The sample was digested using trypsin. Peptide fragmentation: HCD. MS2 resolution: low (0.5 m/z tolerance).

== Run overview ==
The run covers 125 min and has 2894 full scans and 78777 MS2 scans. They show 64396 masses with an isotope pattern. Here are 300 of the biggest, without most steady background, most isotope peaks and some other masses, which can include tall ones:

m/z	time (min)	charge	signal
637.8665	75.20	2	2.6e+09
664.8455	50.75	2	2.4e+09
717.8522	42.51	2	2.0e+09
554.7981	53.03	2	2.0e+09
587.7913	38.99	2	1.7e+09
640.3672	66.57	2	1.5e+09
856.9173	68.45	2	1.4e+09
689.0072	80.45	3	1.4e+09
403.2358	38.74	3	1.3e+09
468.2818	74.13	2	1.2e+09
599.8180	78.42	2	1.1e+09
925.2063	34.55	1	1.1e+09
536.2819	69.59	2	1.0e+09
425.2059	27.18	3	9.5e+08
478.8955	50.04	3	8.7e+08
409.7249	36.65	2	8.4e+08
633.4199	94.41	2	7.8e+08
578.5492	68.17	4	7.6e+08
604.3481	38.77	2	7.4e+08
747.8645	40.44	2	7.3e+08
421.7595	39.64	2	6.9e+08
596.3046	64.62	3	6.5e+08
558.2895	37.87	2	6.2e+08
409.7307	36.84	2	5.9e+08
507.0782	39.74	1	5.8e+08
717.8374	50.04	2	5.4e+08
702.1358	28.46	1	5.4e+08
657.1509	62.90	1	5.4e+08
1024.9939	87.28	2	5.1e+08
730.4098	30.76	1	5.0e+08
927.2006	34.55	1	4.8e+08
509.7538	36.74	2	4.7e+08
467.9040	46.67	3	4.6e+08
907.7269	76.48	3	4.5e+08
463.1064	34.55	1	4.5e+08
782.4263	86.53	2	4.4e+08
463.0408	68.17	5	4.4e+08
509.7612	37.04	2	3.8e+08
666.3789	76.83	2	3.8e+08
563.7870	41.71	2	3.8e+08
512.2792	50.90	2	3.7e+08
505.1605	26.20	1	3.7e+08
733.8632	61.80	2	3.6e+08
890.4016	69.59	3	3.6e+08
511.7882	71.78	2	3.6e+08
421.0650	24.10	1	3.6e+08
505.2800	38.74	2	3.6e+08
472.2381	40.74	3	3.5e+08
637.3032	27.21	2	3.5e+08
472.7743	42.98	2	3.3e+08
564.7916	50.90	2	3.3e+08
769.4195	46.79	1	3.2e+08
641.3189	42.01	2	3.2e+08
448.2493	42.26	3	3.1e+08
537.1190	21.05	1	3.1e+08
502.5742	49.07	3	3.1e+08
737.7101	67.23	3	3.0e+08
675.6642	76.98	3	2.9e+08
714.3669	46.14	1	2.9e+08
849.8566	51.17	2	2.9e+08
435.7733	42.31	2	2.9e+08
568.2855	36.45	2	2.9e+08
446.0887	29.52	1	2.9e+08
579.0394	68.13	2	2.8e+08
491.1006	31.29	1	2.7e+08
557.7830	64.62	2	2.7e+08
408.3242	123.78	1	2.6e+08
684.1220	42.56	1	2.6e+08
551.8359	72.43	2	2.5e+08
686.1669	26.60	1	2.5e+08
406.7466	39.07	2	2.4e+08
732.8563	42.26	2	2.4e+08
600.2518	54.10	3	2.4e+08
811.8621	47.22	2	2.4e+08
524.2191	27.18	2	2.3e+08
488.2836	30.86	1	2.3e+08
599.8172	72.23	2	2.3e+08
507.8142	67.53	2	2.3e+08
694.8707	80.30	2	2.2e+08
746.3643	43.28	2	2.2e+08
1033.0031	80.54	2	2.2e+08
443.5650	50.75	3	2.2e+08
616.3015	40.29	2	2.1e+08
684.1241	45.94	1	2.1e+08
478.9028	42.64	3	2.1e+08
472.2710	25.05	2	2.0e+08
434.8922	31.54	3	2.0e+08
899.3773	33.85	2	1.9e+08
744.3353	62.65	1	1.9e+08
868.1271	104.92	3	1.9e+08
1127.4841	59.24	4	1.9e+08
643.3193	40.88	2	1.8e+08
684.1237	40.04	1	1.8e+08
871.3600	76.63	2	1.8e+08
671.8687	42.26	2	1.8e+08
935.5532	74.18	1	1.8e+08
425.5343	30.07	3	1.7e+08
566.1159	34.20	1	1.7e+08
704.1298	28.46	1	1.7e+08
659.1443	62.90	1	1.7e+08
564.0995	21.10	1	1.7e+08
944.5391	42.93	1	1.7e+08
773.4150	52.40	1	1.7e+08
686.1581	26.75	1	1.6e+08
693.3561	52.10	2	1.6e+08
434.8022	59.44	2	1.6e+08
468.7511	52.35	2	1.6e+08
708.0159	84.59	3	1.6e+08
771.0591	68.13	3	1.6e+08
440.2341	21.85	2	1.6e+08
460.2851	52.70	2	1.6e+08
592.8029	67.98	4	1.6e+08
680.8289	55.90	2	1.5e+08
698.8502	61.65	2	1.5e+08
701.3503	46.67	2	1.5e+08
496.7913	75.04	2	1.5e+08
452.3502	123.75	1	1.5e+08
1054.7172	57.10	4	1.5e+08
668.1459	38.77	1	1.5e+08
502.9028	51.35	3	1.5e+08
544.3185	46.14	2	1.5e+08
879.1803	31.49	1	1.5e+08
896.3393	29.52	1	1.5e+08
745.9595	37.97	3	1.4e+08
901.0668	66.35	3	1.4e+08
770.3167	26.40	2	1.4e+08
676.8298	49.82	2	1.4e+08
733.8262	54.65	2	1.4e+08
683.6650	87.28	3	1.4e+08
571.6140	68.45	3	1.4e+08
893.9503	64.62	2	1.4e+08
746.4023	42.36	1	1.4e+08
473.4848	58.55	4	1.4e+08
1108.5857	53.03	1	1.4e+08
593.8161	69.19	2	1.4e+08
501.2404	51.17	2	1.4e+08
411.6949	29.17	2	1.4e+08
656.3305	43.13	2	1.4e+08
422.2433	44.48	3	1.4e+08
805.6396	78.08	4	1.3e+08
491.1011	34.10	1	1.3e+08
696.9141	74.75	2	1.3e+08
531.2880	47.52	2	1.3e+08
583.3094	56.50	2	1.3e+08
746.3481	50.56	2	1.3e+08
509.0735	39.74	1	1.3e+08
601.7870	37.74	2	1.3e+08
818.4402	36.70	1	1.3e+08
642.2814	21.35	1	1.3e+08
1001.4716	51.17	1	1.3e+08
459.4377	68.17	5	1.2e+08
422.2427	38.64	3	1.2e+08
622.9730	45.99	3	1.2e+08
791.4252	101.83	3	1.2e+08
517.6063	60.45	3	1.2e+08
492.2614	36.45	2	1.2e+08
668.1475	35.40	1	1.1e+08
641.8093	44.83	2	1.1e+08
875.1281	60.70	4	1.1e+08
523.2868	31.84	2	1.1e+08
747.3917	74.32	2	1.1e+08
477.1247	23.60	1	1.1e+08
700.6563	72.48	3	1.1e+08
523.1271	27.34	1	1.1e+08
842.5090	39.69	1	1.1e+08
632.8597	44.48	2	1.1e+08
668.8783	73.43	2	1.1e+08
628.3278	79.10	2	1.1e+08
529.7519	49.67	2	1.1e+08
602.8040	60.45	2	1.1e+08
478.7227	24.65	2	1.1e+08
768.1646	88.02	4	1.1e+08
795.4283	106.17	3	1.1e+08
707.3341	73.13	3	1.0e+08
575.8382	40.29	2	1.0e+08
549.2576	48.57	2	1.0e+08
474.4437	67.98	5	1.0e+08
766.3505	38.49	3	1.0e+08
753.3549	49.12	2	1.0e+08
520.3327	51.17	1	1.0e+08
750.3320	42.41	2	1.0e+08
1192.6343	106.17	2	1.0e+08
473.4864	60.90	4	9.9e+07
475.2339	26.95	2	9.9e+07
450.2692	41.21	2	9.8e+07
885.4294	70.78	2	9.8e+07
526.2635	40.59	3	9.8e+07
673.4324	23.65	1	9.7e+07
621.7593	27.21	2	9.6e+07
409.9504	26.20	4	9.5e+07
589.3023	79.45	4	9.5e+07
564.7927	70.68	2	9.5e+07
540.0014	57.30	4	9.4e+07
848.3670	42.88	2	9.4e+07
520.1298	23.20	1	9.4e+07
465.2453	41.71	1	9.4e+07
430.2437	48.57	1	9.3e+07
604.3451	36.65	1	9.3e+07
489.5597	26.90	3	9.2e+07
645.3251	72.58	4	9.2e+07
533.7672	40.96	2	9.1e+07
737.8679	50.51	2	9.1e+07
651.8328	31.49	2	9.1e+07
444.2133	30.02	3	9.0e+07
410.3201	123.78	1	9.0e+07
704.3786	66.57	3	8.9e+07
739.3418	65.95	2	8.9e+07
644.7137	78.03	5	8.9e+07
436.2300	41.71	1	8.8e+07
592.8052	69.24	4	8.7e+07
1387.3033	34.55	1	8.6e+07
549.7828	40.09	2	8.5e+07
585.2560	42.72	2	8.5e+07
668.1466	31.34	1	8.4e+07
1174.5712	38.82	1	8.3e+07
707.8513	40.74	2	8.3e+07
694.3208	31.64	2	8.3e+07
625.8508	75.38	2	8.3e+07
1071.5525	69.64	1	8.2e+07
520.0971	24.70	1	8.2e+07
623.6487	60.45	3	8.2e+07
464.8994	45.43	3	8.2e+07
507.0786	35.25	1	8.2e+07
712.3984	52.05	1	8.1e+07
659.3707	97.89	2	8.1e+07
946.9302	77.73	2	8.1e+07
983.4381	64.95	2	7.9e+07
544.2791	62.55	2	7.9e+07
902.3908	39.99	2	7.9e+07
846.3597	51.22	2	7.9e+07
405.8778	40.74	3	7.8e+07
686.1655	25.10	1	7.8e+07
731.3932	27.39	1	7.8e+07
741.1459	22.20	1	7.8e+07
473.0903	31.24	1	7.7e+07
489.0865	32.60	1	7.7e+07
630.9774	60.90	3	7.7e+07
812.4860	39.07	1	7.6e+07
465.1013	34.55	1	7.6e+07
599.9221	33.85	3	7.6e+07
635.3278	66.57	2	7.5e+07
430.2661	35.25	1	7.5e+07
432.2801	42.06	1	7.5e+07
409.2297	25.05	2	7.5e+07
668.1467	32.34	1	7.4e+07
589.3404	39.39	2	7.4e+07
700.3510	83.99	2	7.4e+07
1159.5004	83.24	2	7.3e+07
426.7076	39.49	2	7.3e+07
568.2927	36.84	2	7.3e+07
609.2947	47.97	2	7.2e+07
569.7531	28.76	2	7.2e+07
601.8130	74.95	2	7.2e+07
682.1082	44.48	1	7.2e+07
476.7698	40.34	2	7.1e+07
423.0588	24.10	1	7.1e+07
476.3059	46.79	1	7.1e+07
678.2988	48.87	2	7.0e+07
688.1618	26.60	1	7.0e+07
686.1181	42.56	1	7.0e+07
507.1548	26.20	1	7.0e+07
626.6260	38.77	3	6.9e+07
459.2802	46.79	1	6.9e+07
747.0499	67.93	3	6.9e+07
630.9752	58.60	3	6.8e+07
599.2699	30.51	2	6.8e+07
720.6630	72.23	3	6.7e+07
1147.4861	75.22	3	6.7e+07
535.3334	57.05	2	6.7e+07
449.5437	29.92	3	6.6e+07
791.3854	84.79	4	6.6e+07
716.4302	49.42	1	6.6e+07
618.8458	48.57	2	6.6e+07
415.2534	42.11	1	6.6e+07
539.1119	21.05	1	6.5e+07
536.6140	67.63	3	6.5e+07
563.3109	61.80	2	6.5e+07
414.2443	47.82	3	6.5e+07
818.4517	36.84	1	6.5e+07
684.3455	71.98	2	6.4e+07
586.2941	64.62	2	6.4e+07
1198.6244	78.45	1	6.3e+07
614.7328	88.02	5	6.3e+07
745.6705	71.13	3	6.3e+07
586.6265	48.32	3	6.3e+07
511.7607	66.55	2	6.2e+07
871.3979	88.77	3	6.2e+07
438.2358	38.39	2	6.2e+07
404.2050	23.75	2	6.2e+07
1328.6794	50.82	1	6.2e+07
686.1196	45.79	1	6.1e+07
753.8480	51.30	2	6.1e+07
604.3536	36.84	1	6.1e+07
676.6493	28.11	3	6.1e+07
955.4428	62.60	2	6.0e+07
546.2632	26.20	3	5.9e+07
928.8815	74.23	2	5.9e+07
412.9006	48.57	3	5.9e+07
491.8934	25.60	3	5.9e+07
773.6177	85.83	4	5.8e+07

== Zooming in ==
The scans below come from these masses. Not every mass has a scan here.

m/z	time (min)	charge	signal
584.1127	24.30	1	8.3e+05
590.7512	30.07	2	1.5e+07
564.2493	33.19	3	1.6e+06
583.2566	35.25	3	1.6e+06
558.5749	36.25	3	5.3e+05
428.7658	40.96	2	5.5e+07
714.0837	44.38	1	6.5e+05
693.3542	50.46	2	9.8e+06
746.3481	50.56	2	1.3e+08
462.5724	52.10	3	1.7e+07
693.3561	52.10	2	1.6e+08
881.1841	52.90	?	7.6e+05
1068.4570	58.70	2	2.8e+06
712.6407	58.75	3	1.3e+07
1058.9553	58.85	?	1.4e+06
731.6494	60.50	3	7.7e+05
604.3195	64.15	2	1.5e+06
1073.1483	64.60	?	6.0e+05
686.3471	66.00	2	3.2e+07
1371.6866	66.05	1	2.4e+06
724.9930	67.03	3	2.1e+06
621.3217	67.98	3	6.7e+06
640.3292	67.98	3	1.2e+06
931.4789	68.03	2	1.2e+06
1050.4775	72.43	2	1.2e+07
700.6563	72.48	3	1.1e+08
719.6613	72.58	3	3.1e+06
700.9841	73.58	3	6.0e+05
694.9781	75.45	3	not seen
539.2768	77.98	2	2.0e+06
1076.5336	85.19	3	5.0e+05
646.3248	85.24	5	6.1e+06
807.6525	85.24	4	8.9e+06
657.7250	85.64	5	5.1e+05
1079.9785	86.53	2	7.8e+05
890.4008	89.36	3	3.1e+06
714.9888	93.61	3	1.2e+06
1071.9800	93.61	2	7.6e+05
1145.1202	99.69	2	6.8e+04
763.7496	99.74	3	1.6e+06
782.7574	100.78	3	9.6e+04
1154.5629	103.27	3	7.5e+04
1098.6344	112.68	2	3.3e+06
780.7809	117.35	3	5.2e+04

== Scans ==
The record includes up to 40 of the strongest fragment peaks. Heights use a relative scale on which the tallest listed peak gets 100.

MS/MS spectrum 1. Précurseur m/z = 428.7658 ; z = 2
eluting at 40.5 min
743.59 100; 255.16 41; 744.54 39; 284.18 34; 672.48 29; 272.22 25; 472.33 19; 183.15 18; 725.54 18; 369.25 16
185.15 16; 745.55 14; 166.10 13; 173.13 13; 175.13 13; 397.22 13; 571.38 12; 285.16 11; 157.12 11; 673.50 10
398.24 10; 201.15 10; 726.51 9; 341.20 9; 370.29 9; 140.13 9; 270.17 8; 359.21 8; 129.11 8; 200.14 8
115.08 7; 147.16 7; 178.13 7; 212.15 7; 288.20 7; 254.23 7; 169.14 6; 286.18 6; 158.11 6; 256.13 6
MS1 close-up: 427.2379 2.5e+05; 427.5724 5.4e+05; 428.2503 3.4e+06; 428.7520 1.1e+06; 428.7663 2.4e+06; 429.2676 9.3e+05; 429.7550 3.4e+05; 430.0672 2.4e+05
Proposed peptides:
1) LAVVALDR (confidence 80%)
2) LASLLSPR (confidence 10%)
Marked peaks, taking the likeliest candidate: 743.59 is y7, 744.54 is y7 isotope, 284.18 is b3, 672.48 is y6, 272.22 is y2-H2O, 185.15 is b2, 175.13 is y1, 157.12 is a2 or y1-H2O, 673.50 is y6 isotope

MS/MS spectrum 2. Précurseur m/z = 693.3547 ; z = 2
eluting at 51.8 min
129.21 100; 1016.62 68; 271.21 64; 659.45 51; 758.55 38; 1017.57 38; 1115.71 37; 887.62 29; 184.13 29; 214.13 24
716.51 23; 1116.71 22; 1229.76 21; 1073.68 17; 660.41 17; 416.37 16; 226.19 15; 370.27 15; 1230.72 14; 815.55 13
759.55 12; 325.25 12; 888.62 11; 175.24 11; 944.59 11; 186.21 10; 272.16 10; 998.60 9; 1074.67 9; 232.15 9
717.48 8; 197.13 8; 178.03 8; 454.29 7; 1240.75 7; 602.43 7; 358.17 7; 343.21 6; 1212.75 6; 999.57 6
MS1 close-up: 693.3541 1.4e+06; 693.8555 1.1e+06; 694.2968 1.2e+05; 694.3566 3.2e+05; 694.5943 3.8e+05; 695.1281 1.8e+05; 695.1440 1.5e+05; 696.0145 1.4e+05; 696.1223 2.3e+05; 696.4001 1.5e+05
Proposed peptides: no reliable match

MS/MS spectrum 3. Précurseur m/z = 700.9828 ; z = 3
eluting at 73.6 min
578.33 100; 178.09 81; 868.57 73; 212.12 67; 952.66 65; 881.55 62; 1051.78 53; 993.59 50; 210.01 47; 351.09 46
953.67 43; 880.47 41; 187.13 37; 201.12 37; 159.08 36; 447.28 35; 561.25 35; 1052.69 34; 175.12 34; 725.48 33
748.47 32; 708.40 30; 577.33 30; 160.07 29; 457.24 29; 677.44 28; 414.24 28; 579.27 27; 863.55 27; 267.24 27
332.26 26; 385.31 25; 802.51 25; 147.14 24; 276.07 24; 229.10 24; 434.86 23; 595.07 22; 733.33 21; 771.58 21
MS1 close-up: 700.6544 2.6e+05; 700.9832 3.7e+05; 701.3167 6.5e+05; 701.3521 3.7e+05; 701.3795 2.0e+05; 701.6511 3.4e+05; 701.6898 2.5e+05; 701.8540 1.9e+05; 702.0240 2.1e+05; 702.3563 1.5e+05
Proposed peptides:
1) FFEHFGDLSSADAVMN[Deamidated]NAK (confidence 90%)
2) FFEHFGDLSSADAVMNN[Deamidated]AK (confidence 10%)
Marked peaks, taking the likeliest candidate: 578.33 is y5, 993.59 is b8, 880.47 is b7, 447.28 is y4, 561.25 is b4, 748.47 is y7, 708.40 is b5, 677.44 is y6, 579.27 is y5 isotope, 863.55 is y8, 267.24 is a2, 332.26 is y3, 147.14 is y1

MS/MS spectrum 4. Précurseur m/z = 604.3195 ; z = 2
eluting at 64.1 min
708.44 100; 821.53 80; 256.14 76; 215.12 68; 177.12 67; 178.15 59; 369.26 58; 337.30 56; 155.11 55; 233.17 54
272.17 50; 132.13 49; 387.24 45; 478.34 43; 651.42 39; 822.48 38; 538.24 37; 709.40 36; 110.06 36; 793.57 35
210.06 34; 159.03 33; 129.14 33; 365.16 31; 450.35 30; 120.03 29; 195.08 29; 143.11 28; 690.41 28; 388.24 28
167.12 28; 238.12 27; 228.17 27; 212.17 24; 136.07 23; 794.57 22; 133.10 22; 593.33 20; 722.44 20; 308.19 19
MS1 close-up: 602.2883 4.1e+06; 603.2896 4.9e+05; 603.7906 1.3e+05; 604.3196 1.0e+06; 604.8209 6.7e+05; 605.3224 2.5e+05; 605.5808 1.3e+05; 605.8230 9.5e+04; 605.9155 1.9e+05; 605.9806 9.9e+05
Proposed peptides:
1) AVGHLDDLPGTL (confidence 99%)
Marked peaks: 708.44 is b7, 821.53 is b8, 233.17 is y2, 132.13 is y1, 387.24 is y4, 478.34 is b5, 822.48 is b8 isotope, 709.40 is b7 isotope, 110.06 is imm H, 210.06 is b3-H2O, 365.16 is b4, 450.35 is a5, 143.11 is a2, 690.41 is b7-H2O, 228.17 is b3, 593.33 is b6

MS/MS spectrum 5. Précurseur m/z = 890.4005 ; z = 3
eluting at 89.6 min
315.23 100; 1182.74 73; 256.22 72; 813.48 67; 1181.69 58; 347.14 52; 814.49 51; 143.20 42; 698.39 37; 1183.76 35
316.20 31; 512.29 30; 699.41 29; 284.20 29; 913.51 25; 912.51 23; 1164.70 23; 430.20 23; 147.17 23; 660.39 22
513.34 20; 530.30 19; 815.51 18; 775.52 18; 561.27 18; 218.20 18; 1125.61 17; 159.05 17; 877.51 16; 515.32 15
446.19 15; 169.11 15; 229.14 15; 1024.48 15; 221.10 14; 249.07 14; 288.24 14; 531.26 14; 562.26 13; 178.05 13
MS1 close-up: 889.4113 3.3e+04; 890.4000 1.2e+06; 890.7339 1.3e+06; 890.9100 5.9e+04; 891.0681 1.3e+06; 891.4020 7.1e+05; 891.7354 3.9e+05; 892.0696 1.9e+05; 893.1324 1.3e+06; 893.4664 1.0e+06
Proposed peptides: no confident match

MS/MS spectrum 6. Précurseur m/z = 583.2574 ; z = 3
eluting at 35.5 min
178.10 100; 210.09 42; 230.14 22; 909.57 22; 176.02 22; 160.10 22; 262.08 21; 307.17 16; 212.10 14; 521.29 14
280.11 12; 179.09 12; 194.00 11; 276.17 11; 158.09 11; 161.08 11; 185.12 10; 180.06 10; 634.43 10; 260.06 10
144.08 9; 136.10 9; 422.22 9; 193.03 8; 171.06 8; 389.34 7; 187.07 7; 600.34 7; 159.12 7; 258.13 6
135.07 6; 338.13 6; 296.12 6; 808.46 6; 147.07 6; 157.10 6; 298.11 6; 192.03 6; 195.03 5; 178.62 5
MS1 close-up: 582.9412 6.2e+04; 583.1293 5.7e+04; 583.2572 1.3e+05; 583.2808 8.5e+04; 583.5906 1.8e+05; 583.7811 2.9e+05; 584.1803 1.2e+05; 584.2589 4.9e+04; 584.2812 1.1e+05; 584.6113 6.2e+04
Proposed peptides: none found

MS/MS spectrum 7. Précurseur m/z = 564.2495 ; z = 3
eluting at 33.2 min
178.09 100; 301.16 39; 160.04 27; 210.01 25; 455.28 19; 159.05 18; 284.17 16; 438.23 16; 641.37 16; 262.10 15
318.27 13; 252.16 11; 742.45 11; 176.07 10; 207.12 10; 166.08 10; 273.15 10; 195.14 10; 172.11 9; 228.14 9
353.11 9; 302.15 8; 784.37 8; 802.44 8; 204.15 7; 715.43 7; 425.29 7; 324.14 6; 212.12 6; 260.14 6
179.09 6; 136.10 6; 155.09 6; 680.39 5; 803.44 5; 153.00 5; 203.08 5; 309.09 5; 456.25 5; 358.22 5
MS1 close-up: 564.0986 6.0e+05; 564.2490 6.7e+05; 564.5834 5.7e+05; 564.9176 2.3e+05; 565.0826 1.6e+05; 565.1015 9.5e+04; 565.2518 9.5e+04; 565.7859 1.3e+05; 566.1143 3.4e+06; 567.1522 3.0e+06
Proposed peptides:
1) YHGNAGDSFTWHNGK (confidence 99%)
Marked peaks: 301.16 is b2, 455.28 is y4, 159.05 is imm W, 284.17 is b2-NH3, 438.23 is y4-NH3, 641.37 is y5, 318.27 is y3, 742.45 is y6, 273.15 is a2, 784.37 is b8-H2O, 802.44 is b8, 204.15 is y2, 715.43 is b7, 456.25 is y4 isotope

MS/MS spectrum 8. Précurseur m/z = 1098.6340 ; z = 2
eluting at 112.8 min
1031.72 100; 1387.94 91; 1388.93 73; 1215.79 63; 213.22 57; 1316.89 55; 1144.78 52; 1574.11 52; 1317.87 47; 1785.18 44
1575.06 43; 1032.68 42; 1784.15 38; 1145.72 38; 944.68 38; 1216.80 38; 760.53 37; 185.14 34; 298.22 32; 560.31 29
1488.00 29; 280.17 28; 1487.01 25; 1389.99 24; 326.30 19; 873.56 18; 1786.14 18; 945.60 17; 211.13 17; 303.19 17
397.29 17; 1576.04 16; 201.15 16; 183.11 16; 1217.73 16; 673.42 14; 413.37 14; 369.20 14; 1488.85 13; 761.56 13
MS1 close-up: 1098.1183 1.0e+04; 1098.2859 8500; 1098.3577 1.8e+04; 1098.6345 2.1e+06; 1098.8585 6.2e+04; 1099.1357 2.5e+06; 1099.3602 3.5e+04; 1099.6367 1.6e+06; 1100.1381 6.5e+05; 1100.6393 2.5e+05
Proposed peptides: no peptide assigned

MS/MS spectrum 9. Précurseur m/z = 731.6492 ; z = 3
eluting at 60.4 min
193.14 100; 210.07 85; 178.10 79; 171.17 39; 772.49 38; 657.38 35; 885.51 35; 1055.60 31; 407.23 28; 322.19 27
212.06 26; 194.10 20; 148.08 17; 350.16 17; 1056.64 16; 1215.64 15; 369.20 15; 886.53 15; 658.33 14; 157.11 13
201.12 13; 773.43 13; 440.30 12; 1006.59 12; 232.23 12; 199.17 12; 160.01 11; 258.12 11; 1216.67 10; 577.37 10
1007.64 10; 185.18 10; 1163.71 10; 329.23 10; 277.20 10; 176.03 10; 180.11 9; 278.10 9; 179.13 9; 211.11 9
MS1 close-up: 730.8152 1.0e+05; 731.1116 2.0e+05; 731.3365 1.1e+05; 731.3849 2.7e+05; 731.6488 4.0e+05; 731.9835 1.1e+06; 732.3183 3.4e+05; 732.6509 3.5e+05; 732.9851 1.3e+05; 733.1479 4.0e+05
Proposed peptides:
1) [Carbamidomethyl]-YEGLEAEEC[Carbamidomethyl]GILDGC[Carbamidomethyl]AHGR (confidence 65%)
2) YE[Carbamidomethyl]GLEAEEC[Carbamidomethyl]GILDGC[Carbamidomethyl]AHGR (confidence 10%)
3) another sequence or form (confidence 25%)
Marked peaks, taking the likeliest candidate: 193.14 is a1, 772.49 is y7, 657.38 is y6, 885.51 is y8, 1055.60 is y10, 407.23 is b3, 322.19 is a2, 350.16 is b2, 1056.64 is y10 isotope, 1215.64 is y11, 369.20 is y3, 886.53 is y8 isotope, 658.33 is y6 isotope, 157.11 is y1-H2O, 773.43 is y7 isotope, 440.30 is y4, 232.23 is y2, 1216.67 is y11 isotope, 185.18 is y3^2+, 329.23 is y6^2+

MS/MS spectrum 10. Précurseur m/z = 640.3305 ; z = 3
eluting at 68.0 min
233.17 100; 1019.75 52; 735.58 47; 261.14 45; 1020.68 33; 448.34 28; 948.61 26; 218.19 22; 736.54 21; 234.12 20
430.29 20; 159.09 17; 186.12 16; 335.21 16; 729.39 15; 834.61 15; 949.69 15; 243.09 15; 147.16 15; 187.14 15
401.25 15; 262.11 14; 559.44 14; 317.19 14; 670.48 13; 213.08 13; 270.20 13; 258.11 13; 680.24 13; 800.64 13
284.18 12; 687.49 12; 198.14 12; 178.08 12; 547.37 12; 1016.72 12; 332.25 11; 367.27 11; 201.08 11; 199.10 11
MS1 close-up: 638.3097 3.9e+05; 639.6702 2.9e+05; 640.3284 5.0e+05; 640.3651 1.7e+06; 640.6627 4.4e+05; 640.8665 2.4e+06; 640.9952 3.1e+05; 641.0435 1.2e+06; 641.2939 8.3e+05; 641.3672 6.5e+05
Proposed peptides:
1) [Carbamidomethyl]-GKFPDATETDLQELVAK (confidence 35%)
2) GKFPDATE[Carbamidomethyl]TDLQELVAK (confidence 15%)
3) GKFPD[Carbamidomethyl]ATETDLQELVAK (confidence 10%)
4) GK[Carbamidomethyl]FPDATETDLQELVAK (confidence 5%)
5) another sequence or form (confidence 35%)
Marked peaks, taking the likeliest candidate: 218.19 is y2, 430.29 is y4, 159.09 is y3^2+, 243.09 is b2, 147.16 is y1, 559.44 is y5, 317.19 is y3, 800.64 is y7, 687.49 is y6, 1016.72 is y9

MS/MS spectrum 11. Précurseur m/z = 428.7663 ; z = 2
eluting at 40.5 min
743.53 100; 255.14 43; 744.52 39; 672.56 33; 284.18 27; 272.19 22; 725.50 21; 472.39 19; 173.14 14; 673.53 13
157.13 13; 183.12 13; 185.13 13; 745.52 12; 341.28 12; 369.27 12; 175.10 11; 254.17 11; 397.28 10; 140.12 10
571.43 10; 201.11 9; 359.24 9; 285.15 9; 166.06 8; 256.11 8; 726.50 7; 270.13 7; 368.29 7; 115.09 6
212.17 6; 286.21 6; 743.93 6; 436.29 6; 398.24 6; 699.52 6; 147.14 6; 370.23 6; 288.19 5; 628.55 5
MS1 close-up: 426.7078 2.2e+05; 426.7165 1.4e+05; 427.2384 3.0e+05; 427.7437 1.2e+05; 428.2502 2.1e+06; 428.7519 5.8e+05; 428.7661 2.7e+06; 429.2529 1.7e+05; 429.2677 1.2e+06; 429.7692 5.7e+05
Proposed peptides:
1) LASLLSPR (confidence 85%)
2) LAVVALDR (confidence 10%)
Marked peaks, taking the likeliest candidate: 743.53 is y7, 255.14 is y2-NH3, 672.56 is y6, 272.19 is b3 or y2, 725.50 is y7-H2O, 472.39 is y4, 673.53 is y6 isotope, 157.13 is a2 or y1-H2O, 185.13 is b2, 341.28 is y3-H2O, 175.10 is y1, 254.17 is b3-H2O or y2-H2O, 359.24 is y3, 368.29 is b4-NH3

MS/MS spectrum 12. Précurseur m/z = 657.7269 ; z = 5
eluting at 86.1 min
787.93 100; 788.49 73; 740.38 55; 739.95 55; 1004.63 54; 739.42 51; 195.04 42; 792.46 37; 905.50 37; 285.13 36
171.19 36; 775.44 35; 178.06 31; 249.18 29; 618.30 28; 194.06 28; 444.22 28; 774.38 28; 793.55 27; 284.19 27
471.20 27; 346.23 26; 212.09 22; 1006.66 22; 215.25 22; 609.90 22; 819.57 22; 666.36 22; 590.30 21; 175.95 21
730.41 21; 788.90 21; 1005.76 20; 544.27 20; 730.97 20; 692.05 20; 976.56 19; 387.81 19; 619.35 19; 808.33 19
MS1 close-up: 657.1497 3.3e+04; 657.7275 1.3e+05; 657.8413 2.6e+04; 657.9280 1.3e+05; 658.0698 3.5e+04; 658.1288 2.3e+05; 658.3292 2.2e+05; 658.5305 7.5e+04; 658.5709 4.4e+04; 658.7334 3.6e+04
Proposed peptides:
1) [Carbamidomethyl]-RPC[Carbamidomethyl]FSSLVVDETYVPPPFSDDKFIFHK (confidence 40%)
2) another sequence or form (confidence 60%)
Marked peaks: 787.93 is y13^2+, 1004.63 is b8, 739.42 is y12^2+, 792.46 is b6, 905.50 is b7, 618.30 is b4, 774.38 is b6-H2O, 284.19 is y2, 471.20 is b3, 346.23 is y5^2+, 609.90 is b10^2+, 819.57 is y6, 590.30 is a4, 1005.76 is b8 isotope, 544.27 is y4, 976.56 is a8

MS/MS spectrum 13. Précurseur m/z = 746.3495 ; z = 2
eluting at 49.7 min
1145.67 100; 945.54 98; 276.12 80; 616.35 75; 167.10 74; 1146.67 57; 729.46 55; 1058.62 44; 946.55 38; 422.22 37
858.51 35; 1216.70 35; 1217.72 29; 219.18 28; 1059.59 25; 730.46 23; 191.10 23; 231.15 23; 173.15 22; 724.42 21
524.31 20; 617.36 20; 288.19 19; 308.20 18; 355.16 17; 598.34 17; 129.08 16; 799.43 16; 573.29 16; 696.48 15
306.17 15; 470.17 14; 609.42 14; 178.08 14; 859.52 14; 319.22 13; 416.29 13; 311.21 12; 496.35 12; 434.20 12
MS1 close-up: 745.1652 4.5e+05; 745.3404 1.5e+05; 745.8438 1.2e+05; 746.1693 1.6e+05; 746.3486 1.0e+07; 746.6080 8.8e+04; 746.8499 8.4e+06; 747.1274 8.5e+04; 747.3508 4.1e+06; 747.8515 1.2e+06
Proposed peptides:
1) GAFASLSELH[Carbamidomethyl]C[Carbamidomethyl]DK (confidence 70%)
2) another sequence or form (confidence 30%)
Marked peaks: 1145.67 is y9, 945.54 is y7, 276.12 is b3, 616.35 is y4, 1146.67 is y9 isotope, 729.46 is y5, 1058.62 is y8, 946.55 is y7 isotope, 422.22 is y3, 858.51 is y6, 1216.70 is y10, 1217.72 is y10 isotope, 1059.59 is y8 isotope, 730.46 is y5 isotope, 617.36 is y4 isotope, 598.34 is y4-H2O, 129.08 is b2, 573.29 is y9^2+, 859.52 is y6 isotope, 319.22 is a4, 416.29 is b5-H2O, 434.20 is b5

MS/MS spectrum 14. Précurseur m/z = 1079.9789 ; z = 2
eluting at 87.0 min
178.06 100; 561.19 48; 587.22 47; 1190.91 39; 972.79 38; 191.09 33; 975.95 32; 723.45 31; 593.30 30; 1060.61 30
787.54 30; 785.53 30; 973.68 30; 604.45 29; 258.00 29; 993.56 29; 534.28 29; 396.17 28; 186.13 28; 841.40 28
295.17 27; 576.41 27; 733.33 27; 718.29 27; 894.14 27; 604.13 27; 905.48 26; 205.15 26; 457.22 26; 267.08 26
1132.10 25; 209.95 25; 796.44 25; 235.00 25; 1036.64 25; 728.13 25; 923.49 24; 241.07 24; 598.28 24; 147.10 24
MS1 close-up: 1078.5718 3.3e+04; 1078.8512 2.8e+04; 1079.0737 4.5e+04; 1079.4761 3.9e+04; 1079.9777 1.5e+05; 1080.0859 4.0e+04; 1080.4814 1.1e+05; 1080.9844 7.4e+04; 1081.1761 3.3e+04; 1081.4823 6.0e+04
Proposed peptides:
1) [Carbamyl]-FFEHFGDLSSADAVM[Oxidation]NNAK (confidence 25%)
2) another sequence or form (confidence 75%)
Marked peaks: 191.09 is b1, 723.45 is a5, 593.30 is y5, 604.45 is b4, 576.41 is a4 or y5-NH3, 733.33 is b5-H2O, 905.48 is b7-H2O, 1036.64 is y10 or b8, 923.49 is b7, 147.10 is y1

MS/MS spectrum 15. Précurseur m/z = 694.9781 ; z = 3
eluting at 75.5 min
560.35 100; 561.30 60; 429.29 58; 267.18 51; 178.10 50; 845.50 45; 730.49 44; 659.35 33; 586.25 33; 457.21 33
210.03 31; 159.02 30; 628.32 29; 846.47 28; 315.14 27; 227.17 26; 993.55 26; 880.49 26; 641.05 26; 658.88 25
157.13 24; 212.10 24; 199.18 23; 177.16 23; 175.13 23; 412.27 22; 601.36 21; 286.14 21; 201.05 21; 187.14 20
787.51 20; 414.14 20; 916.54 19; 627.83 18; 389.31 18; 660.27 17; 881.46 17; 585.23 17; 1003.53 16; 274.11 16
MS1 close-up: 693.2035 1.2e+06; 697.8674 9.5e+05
Compared with scan 3, this peptide measures about 18.01 Da lighter. Shared peaks include that scan's b7 and b8. Shifted by that mass: that scan's y4 to 429.29, y5 to 560.35, y6 to 659.35, y7 to 730.49, y8 to 845.50.
Proposed peptides:
1) FFEHFGDLSSADAVMNN[Ammonia-loss]AK (confidence 55%)
2) FFEHFGDLSSADAVMN[Ammonia-loss]NAK (confidence 15%)
3) another sequence or form (confidence 30%)
Marked peaks, taking the likeliest candidate: 560.35 is y5, 429.29 is y4, 267.18 is a2, 845.50 is y8, 730.49 is y7, 659.35 is y6, 846.47 is y8 isotope, 315.14 is y3, 993.55 is b8, 880.49 is b7, 412.27 is y4-NH3, 916.54 is y9, 660.27 is y6 isotope, 881.46 is b7 isotope, 1003.53 is y10

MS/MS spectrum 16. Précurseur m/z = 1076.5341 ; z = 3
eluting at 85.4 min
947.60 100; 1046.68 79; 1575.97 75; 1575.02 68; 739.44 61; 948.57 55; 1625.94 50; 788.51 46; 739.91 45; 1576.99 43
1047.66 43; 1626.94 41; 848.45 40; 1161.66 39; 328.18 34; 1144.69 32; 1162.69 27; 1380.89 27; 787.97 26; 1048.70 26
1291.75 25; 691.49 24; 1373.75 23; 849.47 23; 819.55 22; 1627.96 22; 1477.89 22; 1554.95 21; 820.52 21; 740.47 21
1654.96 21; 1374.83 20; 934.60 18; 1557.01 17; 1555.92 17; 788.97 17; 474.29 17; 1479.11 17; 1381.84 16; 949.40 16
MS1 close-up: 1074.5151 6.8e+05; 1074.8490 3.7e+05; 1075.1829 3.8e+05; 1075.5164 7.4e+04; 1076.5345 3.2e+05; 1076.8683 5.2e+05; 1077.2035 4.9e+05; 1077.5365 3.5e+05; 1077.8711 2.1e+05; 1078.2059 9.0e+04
Proposed peptides:
1) RPC[Carbamidomethyl]FSSLVVDETYVPPPFSDDKFIFHK (confidence 90%)
Marked peaks: 947.60 is b8, 1046.68 is b9 or b18^2+, 1575.97 is y13 isotope, 1575.02 is y13, 739.44 is y12^2+, 948.57 is b8 isotope, 848.45 is b7, 1161.66 is b10, 1144.69 is b10-NH3, 1162.69 is b10 isotope, 1380.89 is y11, 787.97 is y13^2+, 691.49 is y5, 1373.75 is b12-H2O, 849.47 is b7 isotope, 819.55 is y6, 1477.89 is y12, 1554.95 is b13, 1374.83 is b12-H2O isotope, 934.60 is y7, 1555.92 is b13 isotope, 474.29 is b8^2+, 1381.84 is y11 isotope

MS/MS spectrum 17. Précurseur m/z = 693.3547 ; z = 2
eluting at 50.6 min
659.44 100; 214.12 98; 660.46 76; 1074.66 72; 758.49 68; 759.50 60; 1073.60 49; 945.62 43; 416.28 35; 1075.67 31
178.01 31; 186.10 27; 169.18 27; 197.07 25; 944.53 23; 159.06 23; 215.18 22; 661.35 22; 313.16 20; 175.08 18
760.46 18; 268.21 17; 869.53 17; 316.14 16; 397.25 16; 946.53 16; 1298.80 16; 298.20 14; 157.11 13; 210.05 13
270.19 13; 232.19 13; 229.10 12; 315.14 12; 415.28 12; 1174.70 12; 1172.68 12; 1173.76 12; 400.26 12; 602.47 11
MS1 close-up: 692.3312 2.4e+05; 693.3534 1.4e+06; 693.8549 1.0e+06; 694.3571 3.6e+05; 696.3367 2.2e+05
Proposed peptides:
1) VNVEE[Carbamidomethyl]VGGEALGR (confidence 65%)
2) VNVE[Carbamidomethyl]EVGGEALGR (confidence 10%)
3) another sequence or form (confidence 25%)
Marked peaks, taking the likeliest candidate: 659.44 is y7, 214.12 is b2, 758.49 is y8, 1073.60 is y10, 416.28 is y4, 186.10 is a2, 197.07 is b2-NH3, 944.53 is y9, 313.16 is b3, 175.08 is y1, 157.11 is y1-H2O, 232.19 is y2, 1172.68 is y11, 602.47 is y6

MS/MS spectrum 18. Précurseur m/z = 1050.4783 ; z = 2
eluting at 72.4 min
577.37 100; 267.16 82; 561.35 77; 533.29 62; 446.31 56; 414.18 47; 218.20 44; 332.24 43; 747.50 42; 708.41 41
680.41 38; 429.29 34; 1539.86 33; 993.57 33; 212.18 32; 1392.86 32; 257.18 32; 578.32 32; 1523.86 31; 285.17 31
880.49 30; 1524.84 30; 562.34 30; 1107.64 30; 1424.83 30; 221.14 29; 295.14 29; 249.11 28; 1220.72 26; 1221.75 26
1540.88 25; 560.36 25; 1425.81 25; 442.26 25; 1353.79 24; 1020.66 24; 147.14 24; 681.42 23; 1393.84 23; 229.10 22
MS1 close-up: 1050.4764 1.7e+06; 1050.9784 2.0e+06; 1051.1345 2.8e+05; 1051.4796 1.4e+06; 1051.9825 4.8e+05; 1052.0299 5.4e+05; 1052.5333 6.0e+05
Relative to scan 3, this peptide measures about 0.98 Da lighter. Recurring here: scan 3's b4, b5, b7, b8, y1 and y3.
Proposed peptides:
1) FFEHFGDLSSADAVMNNAK (confidence 99%)
Marked peaks: 577.37 is y5, 267.16 is a2, 561.35 is b4, 446.31 is y4, 218.20 is y2, 332.24 is y3, 747.50 is y7, 708.41 is b5, 680.41 is a5, 429.29 is y4-NH3, 1539.86 is y15, 993.57 is b8, 1392.86 is y14, 578.32 is y5 isotope, 1523.86 is b14, 880.49 is b7, 1524.84 is b14 isotope, 562.34 is b4 isotope, 1107.64 is y11, 1424.83 is b13, 295.14 is b2, 1220.72 is y12, 1540.88 is y15 isotope, 560.36 is y5-NH3, 1425.81 is b13 isotope, 1353.79 is b12, 1020.66 is y10, 147.14 is y1, 1393.84 is y14 isotope

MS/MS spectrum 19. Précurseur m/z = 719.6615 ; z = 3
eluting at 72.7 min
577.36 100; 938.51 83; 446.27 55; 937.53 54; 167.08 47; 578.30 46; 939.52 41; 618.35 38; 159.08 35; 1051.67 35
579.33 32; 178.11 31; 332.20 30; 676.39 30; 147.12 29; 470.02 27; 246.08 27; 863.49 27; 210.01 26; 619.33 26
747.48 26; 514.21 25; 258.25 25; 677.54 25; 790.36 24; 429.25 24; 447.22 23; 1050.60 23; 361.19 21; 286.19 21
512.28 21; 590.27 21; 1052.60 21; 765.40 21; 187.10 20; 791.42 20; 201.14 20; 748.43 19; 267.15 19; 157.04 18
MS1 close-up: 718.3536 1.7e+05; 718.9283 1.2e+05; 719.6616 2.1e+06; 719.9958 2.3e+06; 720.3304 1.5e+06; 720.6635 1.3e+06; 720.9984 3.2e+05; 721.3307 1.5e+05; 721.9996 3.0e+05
Against scan 18, the neutral mass is about 57.02 Da heavier. The peaks in common include scan 18's y1, y3, y4, y5 and y7. Moved by the same mass: that scan's b4 to 618.35, b5 to 765.40, b7 to 937.53, b8 to 1050.60.
Proposed peptides:
1) [Carbamidomethyl]-FFEHFGDLSSADAVMNNAK (confidence 50%)
2) FFEH[Carbamidomethyl]FGDLSSADAVMNNAK (confidence 15%)
3) FFE[Carbamidomethyl]HFGDLSSADAVMNNAK (confidence 5%)
4) another sequence or form (confidence 30%)
Marked peaks, taking the likeliest candidate: 577.36 is y5, 446.27 is y4, 937.53 is b7, 578.30 is y5 isotope, 618.35 is b4, 332.20 is y3, 676.39 is y6, 147.12 is y1, 747.48 is y7, 429.25 is y4-NH3, 447.22 is y4 isotope, 1050.60 is b8, 765.40 is b5, 201.14 is y2-NH3

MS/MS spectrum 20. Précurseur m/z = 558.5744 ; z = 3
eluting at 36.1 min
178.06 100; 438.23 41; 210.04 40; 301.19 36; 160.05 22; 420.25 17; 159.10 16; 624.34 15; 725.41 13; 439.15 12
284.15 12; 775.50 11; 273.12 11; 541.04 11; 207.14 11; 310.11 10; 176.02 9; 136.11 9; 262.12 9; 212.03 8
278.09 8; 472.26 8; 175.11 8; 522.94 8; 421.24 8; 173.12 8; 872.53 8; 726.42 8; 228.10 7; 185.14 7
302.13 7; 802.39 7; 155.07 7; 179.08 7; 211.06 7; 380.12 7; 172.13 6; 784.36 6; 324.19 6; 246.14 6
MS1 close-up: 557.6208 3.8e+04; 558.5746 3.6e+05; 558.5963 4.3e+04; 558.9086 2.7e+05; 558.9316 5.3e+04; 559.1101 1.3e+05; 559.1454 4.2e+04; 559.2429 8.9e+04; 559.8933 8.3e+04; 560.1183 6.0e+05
Against scan 7, this peptide measures about 17.03 Da lighter. Shared peaks include scan 7's b8. Moved by the same mass: scan 7's y4 to 438.23, y5 to 624.34, y6 to 725.41.
Proposed peptides:
1) YHGNAGDSFTWHN[Ammonia-loss]GK (confidence 65%)
2) another sequence or form (confidence 35%)
Marked peaks: 438.23 is y4, 301.19 is y3 or b2, 420.25 is y4-H2O, 159.10 is imm W, 624.34 is y5, 725.41 is y6, 439.15 is y4 isotope, 284.15 is y3-NH3 or b2-NH3, 273.12 is a2, 136.11 is imm Y, 472.26 is b4, 872.53 is y7, 726.42 is y6 isotope, 802.39 is b8, 784.36 is b8-H2O

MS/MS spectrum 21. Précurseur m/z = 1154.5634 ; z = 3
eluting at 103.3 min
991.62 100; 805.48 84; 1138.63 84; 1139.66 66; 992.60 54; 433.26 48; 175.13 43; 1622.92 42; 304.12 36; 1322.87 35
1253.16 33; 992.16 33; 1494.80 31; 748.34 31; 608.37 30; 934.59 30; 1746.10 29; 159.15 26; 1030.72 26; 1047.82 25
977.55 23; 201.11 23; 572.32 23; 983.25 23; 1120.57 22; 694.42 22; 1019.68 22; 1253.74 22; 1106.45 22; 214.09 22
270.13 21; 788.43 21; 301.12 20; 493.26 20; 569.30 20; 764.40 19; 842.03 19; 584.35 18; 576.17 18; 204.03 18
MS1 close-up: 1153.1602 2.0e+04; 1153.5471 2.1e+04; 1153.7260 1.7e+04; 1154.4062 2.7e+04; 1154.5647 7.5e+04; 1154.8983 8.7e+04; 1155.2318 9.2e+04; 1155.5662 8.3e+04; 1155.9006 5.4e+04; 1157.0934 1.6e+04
Proposed peptides:
1) GLNEGTQYALSVTALYASGAGDALFGEGTTLEER (confidence 90%)
Marked peaks: 991.62 is y9, 805.48 is y7, 1138.63 is y10, 1139.66 is y10 isotope, 433.26 is y3, 175.13 is y1, 1622.92 is y16, 304.12 is y2, 1322.87 is y12, 1494.80 is y14, 748.34 is y6, 934.59 is y8 or b9, 1047.82 is b10, 572.32 is b6, 1120.57 is y10-H2O, 1019.68 is a10, 1106.45 is b23^2+ or y22-H2O^2+, 788.43 is y7-NH3

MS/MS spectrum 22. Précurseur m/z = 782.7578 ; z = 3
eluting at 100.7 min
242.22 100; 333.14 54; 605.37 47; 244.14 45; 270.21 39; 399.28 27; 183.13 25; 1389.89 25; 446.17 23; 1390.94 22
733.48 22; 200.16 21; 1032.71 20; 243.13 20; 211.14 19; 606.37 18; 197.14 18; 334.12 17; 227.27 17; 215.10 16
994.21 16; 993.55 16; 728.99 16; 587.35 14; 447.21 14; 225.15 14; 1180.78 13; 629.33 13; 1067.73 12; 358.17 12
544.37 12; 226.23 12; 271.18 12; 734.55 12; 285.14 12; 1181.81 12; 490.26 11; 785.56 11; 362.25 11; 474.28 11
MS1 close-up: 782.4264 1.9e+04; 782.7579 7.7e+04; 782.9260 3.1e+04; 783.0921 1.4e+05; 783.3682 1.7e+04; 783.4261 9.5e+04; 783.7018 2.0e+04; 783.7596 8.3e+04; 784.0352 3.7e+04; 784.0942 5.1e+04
Proposed peptides:
1) [Carbamidomethyl]-VLELC[Carbamidomethyl]GDLPIFWLKPTYPK (confidence 40%)
2) another sequence or form (confidence 60%)
Marked peaks: 242.22 is a2, 605.37 is y5, 244.14 is y2, 270.21 is b2, 399.28 is b3, 1389.89 is y11, 1390.94 is y11 isotope, 733.48 is y6, 200.16 is b3^2+, 1032.71 is y8, 606.37 is y5 isotope, 227.27 is y2-NH3, 587.35 is y5-H2O, 734.55 is y6 isotope, 490.26 is y4-H2O

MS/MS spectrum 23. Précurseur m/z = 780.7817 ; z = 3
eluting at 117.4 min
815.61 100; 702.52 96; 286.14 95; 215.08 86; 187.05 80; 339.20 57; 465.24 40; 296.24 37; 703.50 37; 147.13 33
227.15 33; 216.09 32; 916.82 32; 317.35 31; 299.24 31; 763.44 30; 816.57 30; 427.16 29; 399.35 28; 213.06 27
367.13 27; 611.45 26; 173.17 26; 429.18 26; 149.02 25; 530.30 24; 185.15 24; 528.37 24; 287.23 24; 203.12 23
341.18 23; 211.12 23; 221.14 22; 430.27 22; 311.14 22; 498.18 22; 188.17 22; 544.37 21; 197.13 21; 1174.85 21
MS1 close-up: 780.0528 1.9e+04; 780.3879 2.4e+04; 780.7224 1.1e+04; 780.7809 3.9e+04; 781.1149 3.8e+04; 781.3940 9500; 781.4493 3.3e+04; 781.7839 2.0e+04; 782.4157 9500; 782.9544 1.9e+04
Proposed peptides:
1) DVALVLTVLLEEETLGTNLGLK (confidence 99%)
Marked peaks: 815.61 is y8, 702.52 is y7, 286.14 is b3, 215.08 is b2, 187.05 is a2, 703.50 is y7 isotope, 147.13 is y1, 916.82 is y9, 317.35 is y3, 299.24 is y3-H2O, 763.44 is b14^2+, 816.57 is y8 isotope, 399.35 is b4, 611.45 is b6, 544.37 is y5, 197.13 is b2-H2O, 1174.85 is y11

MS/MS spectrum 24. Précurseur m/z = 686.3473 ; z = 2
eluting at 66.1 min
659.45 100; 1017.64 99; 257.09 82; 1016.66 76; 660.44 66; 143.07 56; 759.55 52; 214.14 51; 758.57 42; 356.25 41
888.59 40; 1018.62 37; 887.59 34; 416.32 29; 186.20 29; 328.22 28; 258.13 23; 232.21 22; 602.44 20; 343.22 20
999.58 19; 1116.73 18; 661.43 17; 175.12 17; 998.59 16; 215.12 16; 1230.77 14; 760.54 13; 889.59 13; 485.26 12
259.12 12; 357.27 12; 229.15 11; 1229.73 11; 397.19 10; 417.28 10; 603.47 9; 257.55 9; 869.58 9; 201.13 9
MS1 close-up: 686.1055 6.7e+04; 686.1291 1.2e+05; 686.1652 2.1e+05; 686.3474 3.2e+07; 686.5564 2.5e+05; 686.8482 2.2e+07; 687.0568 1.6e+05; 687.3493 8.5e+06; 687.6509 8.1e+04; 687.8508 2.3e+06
Proposed peptides:
1) [Carbamyl]-VNVEEVGGEALGR (confidence 90%)
Marked peaks: 659.45 is y7, 257.09 is b2, 1016.66 is y10, 143.07 is b1, 214.14 is y2-H2O, 758.57 is y8, 356.25 is b3, 887.59 is y9, 416.32 is y4, 328.22 is a3 or y3-NH3, 232.21 is y2, 602.44 is y6, 999.58 is y10-NH3 or a10, 175.12 is y1, 998.59 is y10-H2O, 485.26 is b4, 357.27 is b3 isotope, 229.15 is a2, 1229.73 is y12, 417.28 is y4 isotope, 603.47 is y6 isotope, 869.58 is y9-H2O

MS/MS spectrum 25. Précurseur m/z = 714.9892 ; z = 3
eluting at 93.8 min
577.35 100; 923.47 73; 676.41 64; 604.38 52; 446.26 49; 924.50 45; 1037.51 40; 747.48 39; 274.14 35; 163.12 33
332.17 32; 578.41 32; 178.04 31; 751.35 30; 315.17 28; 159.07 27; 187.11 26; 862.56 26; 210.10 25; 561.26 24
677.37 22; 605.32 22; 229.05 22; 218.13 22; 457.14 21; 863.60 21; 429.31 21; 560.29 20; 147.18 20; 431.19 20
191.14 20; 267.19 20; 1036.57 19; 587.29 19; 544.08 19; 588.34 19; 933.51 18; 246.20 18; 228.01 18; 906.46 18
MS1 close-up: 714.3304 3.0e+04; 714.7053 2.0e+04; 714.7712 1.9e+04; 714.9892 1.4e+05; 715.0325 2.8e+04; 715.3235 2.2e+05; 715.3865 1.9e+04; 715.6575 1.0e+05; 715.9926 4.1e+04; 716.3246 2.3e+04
Relative to scan 18, the neutral mass is about 43.00 Da heavier. Recurring here: scan 18's y1, y2, y3, y4, y5 and y7. Shifted by that mass: that scan's b4 to 604.38, b5 to 751.35, b7 to 923.47, b8 to 1036.57.
Proposed peptides:
1) [Carbamyl]-FFEHFGDLSSADAVMNNAK (confidence 85%)
2) another sequence or form (confidence 15%)
Marked peaks: 577.35 is y5, 923.47 is b7, 676.41 is y6, 604.38 is b4, 446.26 is y4, 924.50 is b7 isotope, 747.48 is y7, 163.12 is a1, 332.17 is y3, 578.41 is y5 isotope, 751.35 is b5, 315.17 is y3-NH3, 862.56 is y8, 677.37 is y6 isotope, 605.32 is b4 isotope, 218.13 is y2, 429.31 is y4-NH3, 560.29 is y5-NH3, 147.18 is y1, 191.14 is b1, 1036.57 is b8, 933.51 is y9, 906.46 is b16^2+

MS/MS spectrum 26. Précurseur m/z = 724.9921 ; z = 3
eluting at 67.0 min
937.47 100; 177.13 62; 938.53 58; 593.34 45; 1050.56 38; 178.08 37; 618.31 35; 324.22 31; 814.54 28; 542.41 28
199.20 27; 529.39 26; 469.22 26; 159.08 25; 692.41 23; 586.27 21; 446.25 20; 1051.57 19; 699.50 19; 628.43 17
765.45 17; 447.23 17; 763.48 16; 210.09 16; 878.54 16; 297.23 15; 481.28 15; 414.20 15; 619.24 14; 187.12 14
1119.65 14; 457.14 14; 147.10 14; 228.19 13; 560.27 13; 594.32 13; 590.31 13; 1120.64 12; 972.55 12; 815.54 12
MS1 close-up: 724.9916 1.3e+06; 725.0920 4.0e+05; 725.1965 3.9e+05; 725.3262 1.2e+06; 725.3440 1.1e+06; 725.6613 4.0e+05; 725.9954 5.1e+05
Proposed peptides:
1) [Carbamidomethyl]-FFEHFGDLSSADAVM[Oxidation]NNAK (confidence 60%)
2) FFE[Carbamidomethyl]HFGDLSSADAVM[Oxidation]NNAK (confidence 5%)
3) FFEH[Carbamidomethyl]FGDLSSADAVM[Oxidation]NNAK (confidence 5%)
4) another sequence or form (confidence 30%)
Marked peaks, taking the likeliest candidate: 937.47 is b7, 177.13 is a1, 938.53 is b7 isotope, 593.34 is y5, 1050.56 is b8, 618.31 is b4, 324.22 is a2, 469.22 is b7^2+, 692.41 is y6, 446.25 is y4, 1051.57 is b8 isotope, 765.45 is b5, 763.48 is y7, 878.54 is y8, 297.23 is y5^2+, 481.28 is b3, 619.24 is b4 isotope, 147.10 is y1, 594.32 is y5 isotope, 590.31 is a4

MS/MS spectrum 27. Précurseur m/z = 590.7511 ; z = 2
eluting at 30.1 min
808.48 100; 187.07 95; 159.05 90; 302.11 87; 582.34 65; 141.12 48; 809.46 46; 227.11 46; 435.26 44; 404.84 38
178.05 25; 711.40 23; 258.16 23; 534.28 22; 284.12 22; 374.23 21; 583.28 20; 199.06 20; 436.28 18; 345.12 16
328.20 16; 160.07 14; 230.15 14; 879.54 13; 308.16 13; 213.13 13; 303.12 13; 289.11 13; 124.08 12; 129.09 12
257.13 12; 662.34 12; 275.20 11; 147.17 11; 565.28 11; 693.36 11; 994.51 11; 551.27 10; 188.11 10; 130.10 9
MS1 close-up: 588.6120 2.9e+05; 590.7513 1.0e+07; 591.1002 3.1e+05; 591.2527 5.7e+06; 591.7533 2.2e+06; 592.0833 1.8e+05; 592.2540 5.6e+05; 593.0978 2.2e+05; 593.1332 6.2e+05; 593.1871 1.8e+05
Proposed peptides:
1) GEDAPEFC[Carbamidomethyl]QK (confidence 99%)
Marked peaks: 808.48 is y6, 187.07 is b2, 159.05 is a2, 302.11 is b3, 809.46 is y6 isotope, 435.26 is y3, 404.84 is y6^2+, 711.40 is y5, 258.16 is y2-NH3, 284.12 is b3-H2O, 436.28 is y3 isotope, 345.12 is a4, 879.54 is y7, 129.09 is y1-H2O, 257.13 is y2-H2O, 275.20 is y2, 147.17 is y1, 565.28 is y4-NH3, 693.36 is y5-H2O, 994.51 is y8

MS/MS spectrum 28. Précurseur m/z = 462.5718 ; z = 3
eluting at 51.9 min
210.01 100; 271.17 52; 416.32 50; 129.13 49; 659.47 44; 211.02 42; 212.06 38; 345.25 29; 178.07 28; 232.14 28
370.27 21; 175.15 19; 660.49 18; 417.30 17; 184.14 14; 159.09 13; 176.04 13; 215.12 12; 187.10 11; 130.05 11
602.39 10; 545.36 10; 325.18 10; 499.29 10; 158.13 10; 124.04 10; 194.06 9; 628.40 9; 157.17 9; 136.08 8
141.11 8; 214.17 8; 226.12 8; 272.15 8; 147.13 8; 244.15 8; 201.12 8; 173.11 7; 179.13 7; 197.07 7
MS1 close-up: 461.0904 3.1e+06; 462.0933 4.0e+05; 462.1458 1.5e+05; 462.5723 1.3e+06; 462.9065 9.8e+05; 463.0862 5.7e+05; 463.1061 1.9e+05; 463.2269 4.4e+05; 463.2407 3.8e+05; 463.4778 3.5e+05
Proposed peptides: no reliable match

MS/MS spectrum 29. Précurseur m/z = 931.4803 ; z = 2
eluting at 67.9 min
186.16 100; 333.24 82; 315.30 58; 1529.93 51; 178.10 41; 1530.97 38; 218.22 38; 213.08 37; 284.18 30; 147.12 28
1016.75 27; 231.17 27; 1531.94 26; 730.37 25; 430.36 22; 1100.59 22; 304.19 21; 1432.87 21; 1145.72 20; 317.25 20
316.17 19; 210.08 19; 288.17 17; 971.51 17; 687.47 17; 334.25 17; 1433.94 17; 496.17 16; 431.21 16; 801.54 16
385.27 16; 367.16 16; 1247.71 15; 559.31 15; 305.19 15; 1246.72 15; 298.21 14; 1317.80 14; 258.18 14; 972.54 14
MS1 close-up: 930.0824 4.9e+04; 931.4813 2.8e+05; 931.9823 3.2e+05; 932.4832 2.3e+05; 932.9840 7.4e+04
Proposed peptides:
1) GKFPDATETDLQELVAK (confidence 99%)
Marked peaks: 186.16 is b2, 333.24 is b3, 315.30 is b3-H2O, 1529.93 is y14, 1530.97 is y14 isotope, 218.22 is y2, 147.12 is y1, 1016.75 is y9, 430.36 is b4 or y4, 1432.87 is y13, 1145.72 is y10, 317.25 is y3, 687.47 is y6, 1433.94 is y13 isotope, 559.31 is y5, 1246.72 is y11, 1317.80 is y12

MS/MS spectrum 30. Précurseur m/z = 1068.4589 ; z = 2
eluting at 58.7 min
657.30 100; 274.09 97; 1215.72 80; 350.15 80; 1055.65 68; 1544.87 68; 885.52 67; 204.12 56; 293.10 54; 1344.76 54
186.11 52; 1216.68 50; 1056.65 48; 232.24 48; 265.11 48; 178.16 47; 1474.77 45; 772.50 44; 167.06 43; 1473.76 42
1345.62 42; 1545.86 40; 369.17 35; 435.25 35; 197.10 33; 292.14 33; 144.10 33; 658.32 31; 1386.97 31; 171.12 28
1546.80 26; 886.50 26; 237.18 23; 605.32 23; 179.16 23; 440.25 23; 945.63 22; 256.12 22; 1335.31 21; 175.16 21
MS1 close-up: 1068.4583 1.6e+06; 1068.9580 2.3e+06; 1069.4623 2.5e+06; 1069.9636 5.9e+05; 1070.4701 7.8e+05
Proposed peptides:
1) YEGLEAEEC[Carbamidomethyl]GILDGC[Carbamidomethyl]AHGR (confidence 99%)
Marked peaks: 657.30 is y6, 1215.72 is y11, 350.15 is b3, 1055.65 is y10, 1544.87 is y14, 885.52 is y8, 293.10 is b2, 1344.76 is y12, 1216.68 is y11 isotope, 1056.65 is y10 isotope, 232.24 is y2, 265.11 is a2, 1474.77 is y13 isotope, 772.50 is y7, 1473.76 is y13, 1345.62 is y12 isotope, 1545.86 is y14 isotope, 369.17 is y3, 658.32 is y6 isotope, 886.50 is y8 isotope, 440.25 is y4, 175.16 is y1

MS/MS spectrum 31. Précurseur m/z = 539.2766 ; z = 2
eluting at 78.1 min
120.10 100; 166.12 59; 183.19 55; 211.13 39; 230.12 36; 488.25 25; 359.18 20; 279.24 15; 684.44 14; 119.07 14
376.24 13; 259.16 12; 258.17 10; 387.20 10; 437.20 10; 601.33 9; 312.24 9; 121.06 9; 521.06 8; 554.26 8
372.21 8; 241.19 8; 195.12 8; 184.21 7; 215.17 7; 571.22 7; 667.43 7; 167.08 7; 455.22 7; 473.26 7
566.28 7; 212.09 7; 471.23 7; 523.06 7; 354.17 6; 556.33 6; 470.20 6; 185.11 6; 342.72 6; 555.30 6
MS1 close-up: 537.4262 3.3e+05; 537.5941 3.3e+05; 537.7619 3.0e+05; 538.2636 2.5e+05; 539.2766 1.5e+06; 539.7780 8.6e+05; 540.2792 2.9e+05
Proposed peptides:
1) TQEELTPLF (confidence 99%)
Marked peaks: 120.10 is imm F, 166.12 is y1, 230.12 is b2, 488.25 is b4, 359.18 is b3, 279.24 is y2, 684.44 is b6-H2O, 376.24 is y3, 601.33 is b5, 471.23 is b4-NH3, 470.20 is b4-H2O

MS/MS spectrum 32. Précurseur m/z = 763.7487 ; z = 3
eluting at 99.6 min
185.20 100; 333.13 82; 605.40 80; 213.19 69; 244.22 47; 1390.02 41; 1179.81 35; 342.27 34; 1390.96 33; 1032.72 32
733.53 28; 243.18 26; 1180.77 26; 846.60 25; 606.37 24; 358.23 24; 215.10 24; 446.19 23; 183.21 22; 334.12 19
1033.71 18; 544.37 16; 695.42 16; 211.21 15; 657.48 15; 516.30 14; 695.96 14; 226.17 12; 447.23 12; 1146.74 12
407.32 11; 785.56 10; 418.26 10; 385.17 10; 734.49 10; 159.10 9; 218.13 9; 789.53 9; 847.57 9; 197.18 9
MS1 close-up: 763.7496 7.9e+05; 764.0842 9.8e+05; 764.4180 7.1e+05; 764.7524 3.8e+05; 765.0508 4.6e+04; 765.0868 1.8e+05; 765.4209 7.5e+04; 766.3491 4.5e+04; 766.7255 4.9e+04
Proposed peptides:
1) VLELC[Carbamidomethyl]GDLPIFWLKPTYPK (confidence 99%)
Marked peaks: 185.20 is a2, 605.40 is y5, 213.19 is b2, 244.22 is y2, 1390.02 is y11, 1179.81 is y9, 342.27 is b3, 1390.96 is y11 isotope, 1032.72 is y8, 733.53 is y6, 1180.77 is y9 isotope, 846.60 is y7, 606.37 is y5 isotope, 1033.71 is y8 isotope, 695.42 is y11^2+, 226.17 is y2-H2O, 407.32 is y3, 734.49 is y6 isotope, 159.10 is imm W, 847.57 is y7 isotope

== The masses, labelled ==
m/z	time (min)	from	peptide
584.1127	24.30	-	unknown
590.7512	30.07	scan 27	GEDAPEFC[Carbamidomethyl]QK
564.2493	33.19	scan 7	YHGNAGDSFTWHNGK
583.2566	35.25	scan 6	unknown
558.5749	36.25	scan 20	YHGNAGDSFTWHN[Ammonia-loss]GK (uncertain)
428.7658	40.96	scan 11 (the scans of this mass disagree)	LASLLSPR
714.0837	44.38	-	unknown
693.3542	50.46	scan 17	VNVEE[Carbamidomethyl]VGGEALGR (uncertain)
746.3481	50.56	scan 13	GAFASLSELH[Carbamidomethyl]C[Carbamidomethyl]DK (uncertain)
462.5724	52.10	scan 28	unknown
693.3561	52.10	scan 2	unknown
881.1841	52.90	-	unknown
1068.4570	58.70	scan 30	YEGLEAEEC[Carbamidomethyl]GILDGC[Carbamidomethyl]AHGR
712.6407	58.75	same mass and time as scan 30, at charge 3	YEGLEAEEC[Carbamidomethyl]GILDGC[Carbamidomethyl]AHGR
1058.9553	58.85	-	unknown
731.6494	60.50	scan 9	[Carbamidomethyl]-YEGLEAEEC[Carbamidomethyl]GILDGC[Carbamidomethyl]AHGR (uncertain)
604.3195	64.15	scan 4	AVGHLDDLPGTL
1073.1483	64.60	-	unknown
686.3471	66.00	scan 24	[Carbamyl]-VNVEEVGGEALGR
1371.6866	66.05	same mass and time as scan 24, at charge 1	[Carbamyl]-VNVEEVGGEALGR
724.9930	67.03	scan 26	[Carbamidomethyl]-FFEHFGDLSSADAVM[Oxidation]NNAK (uncertain)
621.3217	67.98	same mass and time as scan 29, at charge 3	GKFPDATETDLQELVAK
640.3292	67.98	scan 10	[Carbamidomethyl]-GKFPDATETDLQELVAK (only a guess)
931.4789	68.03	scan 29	GKFPDATETDLQELVAK
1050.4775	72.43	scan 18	FFEHFGDLSSADAVMNNAK
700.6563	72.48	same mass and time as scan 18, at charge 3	FFEHFGDLSSADAVMNNAK
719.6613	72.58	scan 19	[Carbamidomethyl]-FFEHFGDLSSADAVMNNAK (uncertain)
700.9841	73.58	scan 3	FFEHFGDLSSADAVMN[Deamidated]NAK (site uncertain)
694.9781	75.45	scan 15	FFEHFGDLSSADAVMNN[Ammonia-loss]AK (uncertain)
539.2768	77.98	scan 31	TQEELTPLF
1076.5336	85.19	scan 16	RPC[Carbamidomethyl]FSSLVVDETYVPPPFSDDKFIFHK
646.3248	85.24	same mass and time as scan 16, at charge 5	RPC[Carbamidomethyl]FSSLVVDETYVPPPFSDDKFIFHK
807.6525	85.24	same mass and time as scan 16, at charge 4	RPC[Carbamidomethyl]FSSLVVDETYVPPPFSDDKFIFHK
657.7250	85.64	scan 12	[Carbamidomethyl]-RPC[Carbamidomethyl]FSSLVVDETYVPPPFSDDKFIFHK (only a guess)
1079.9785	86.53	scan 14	[Carbamyl]-FFEHFGDLSSADAVM[Oxidation]NNAK (only a guess)
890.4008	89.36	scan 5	unknown
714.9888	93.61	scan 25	[Carbamyl]-FFEHFGDLSSADAVMNNAK
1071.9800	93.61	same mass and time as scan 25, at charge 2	[Carbamyl]-FFEHFGDLSSADAVMNNAK
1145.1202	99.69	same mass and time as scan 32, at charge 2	VLELC[Carbamidomethyl]GDLPIFWLKPTYPK
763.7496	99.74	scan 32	VLELC[Carbamidomethyl]GDLPIFWLKPTYPK
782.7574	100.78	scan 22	[Carbamidomethyl]-VLELC[Carbamidomethyl]GDLPIFWLKPTYPK (only a guess)
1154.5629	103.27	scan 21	GLNEGTQYALSVTALYASGAGDALFGEGTTLEER
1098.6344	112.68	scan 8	unknown
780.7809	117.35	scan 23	DVALVLTVLLEEETLGTNLGLK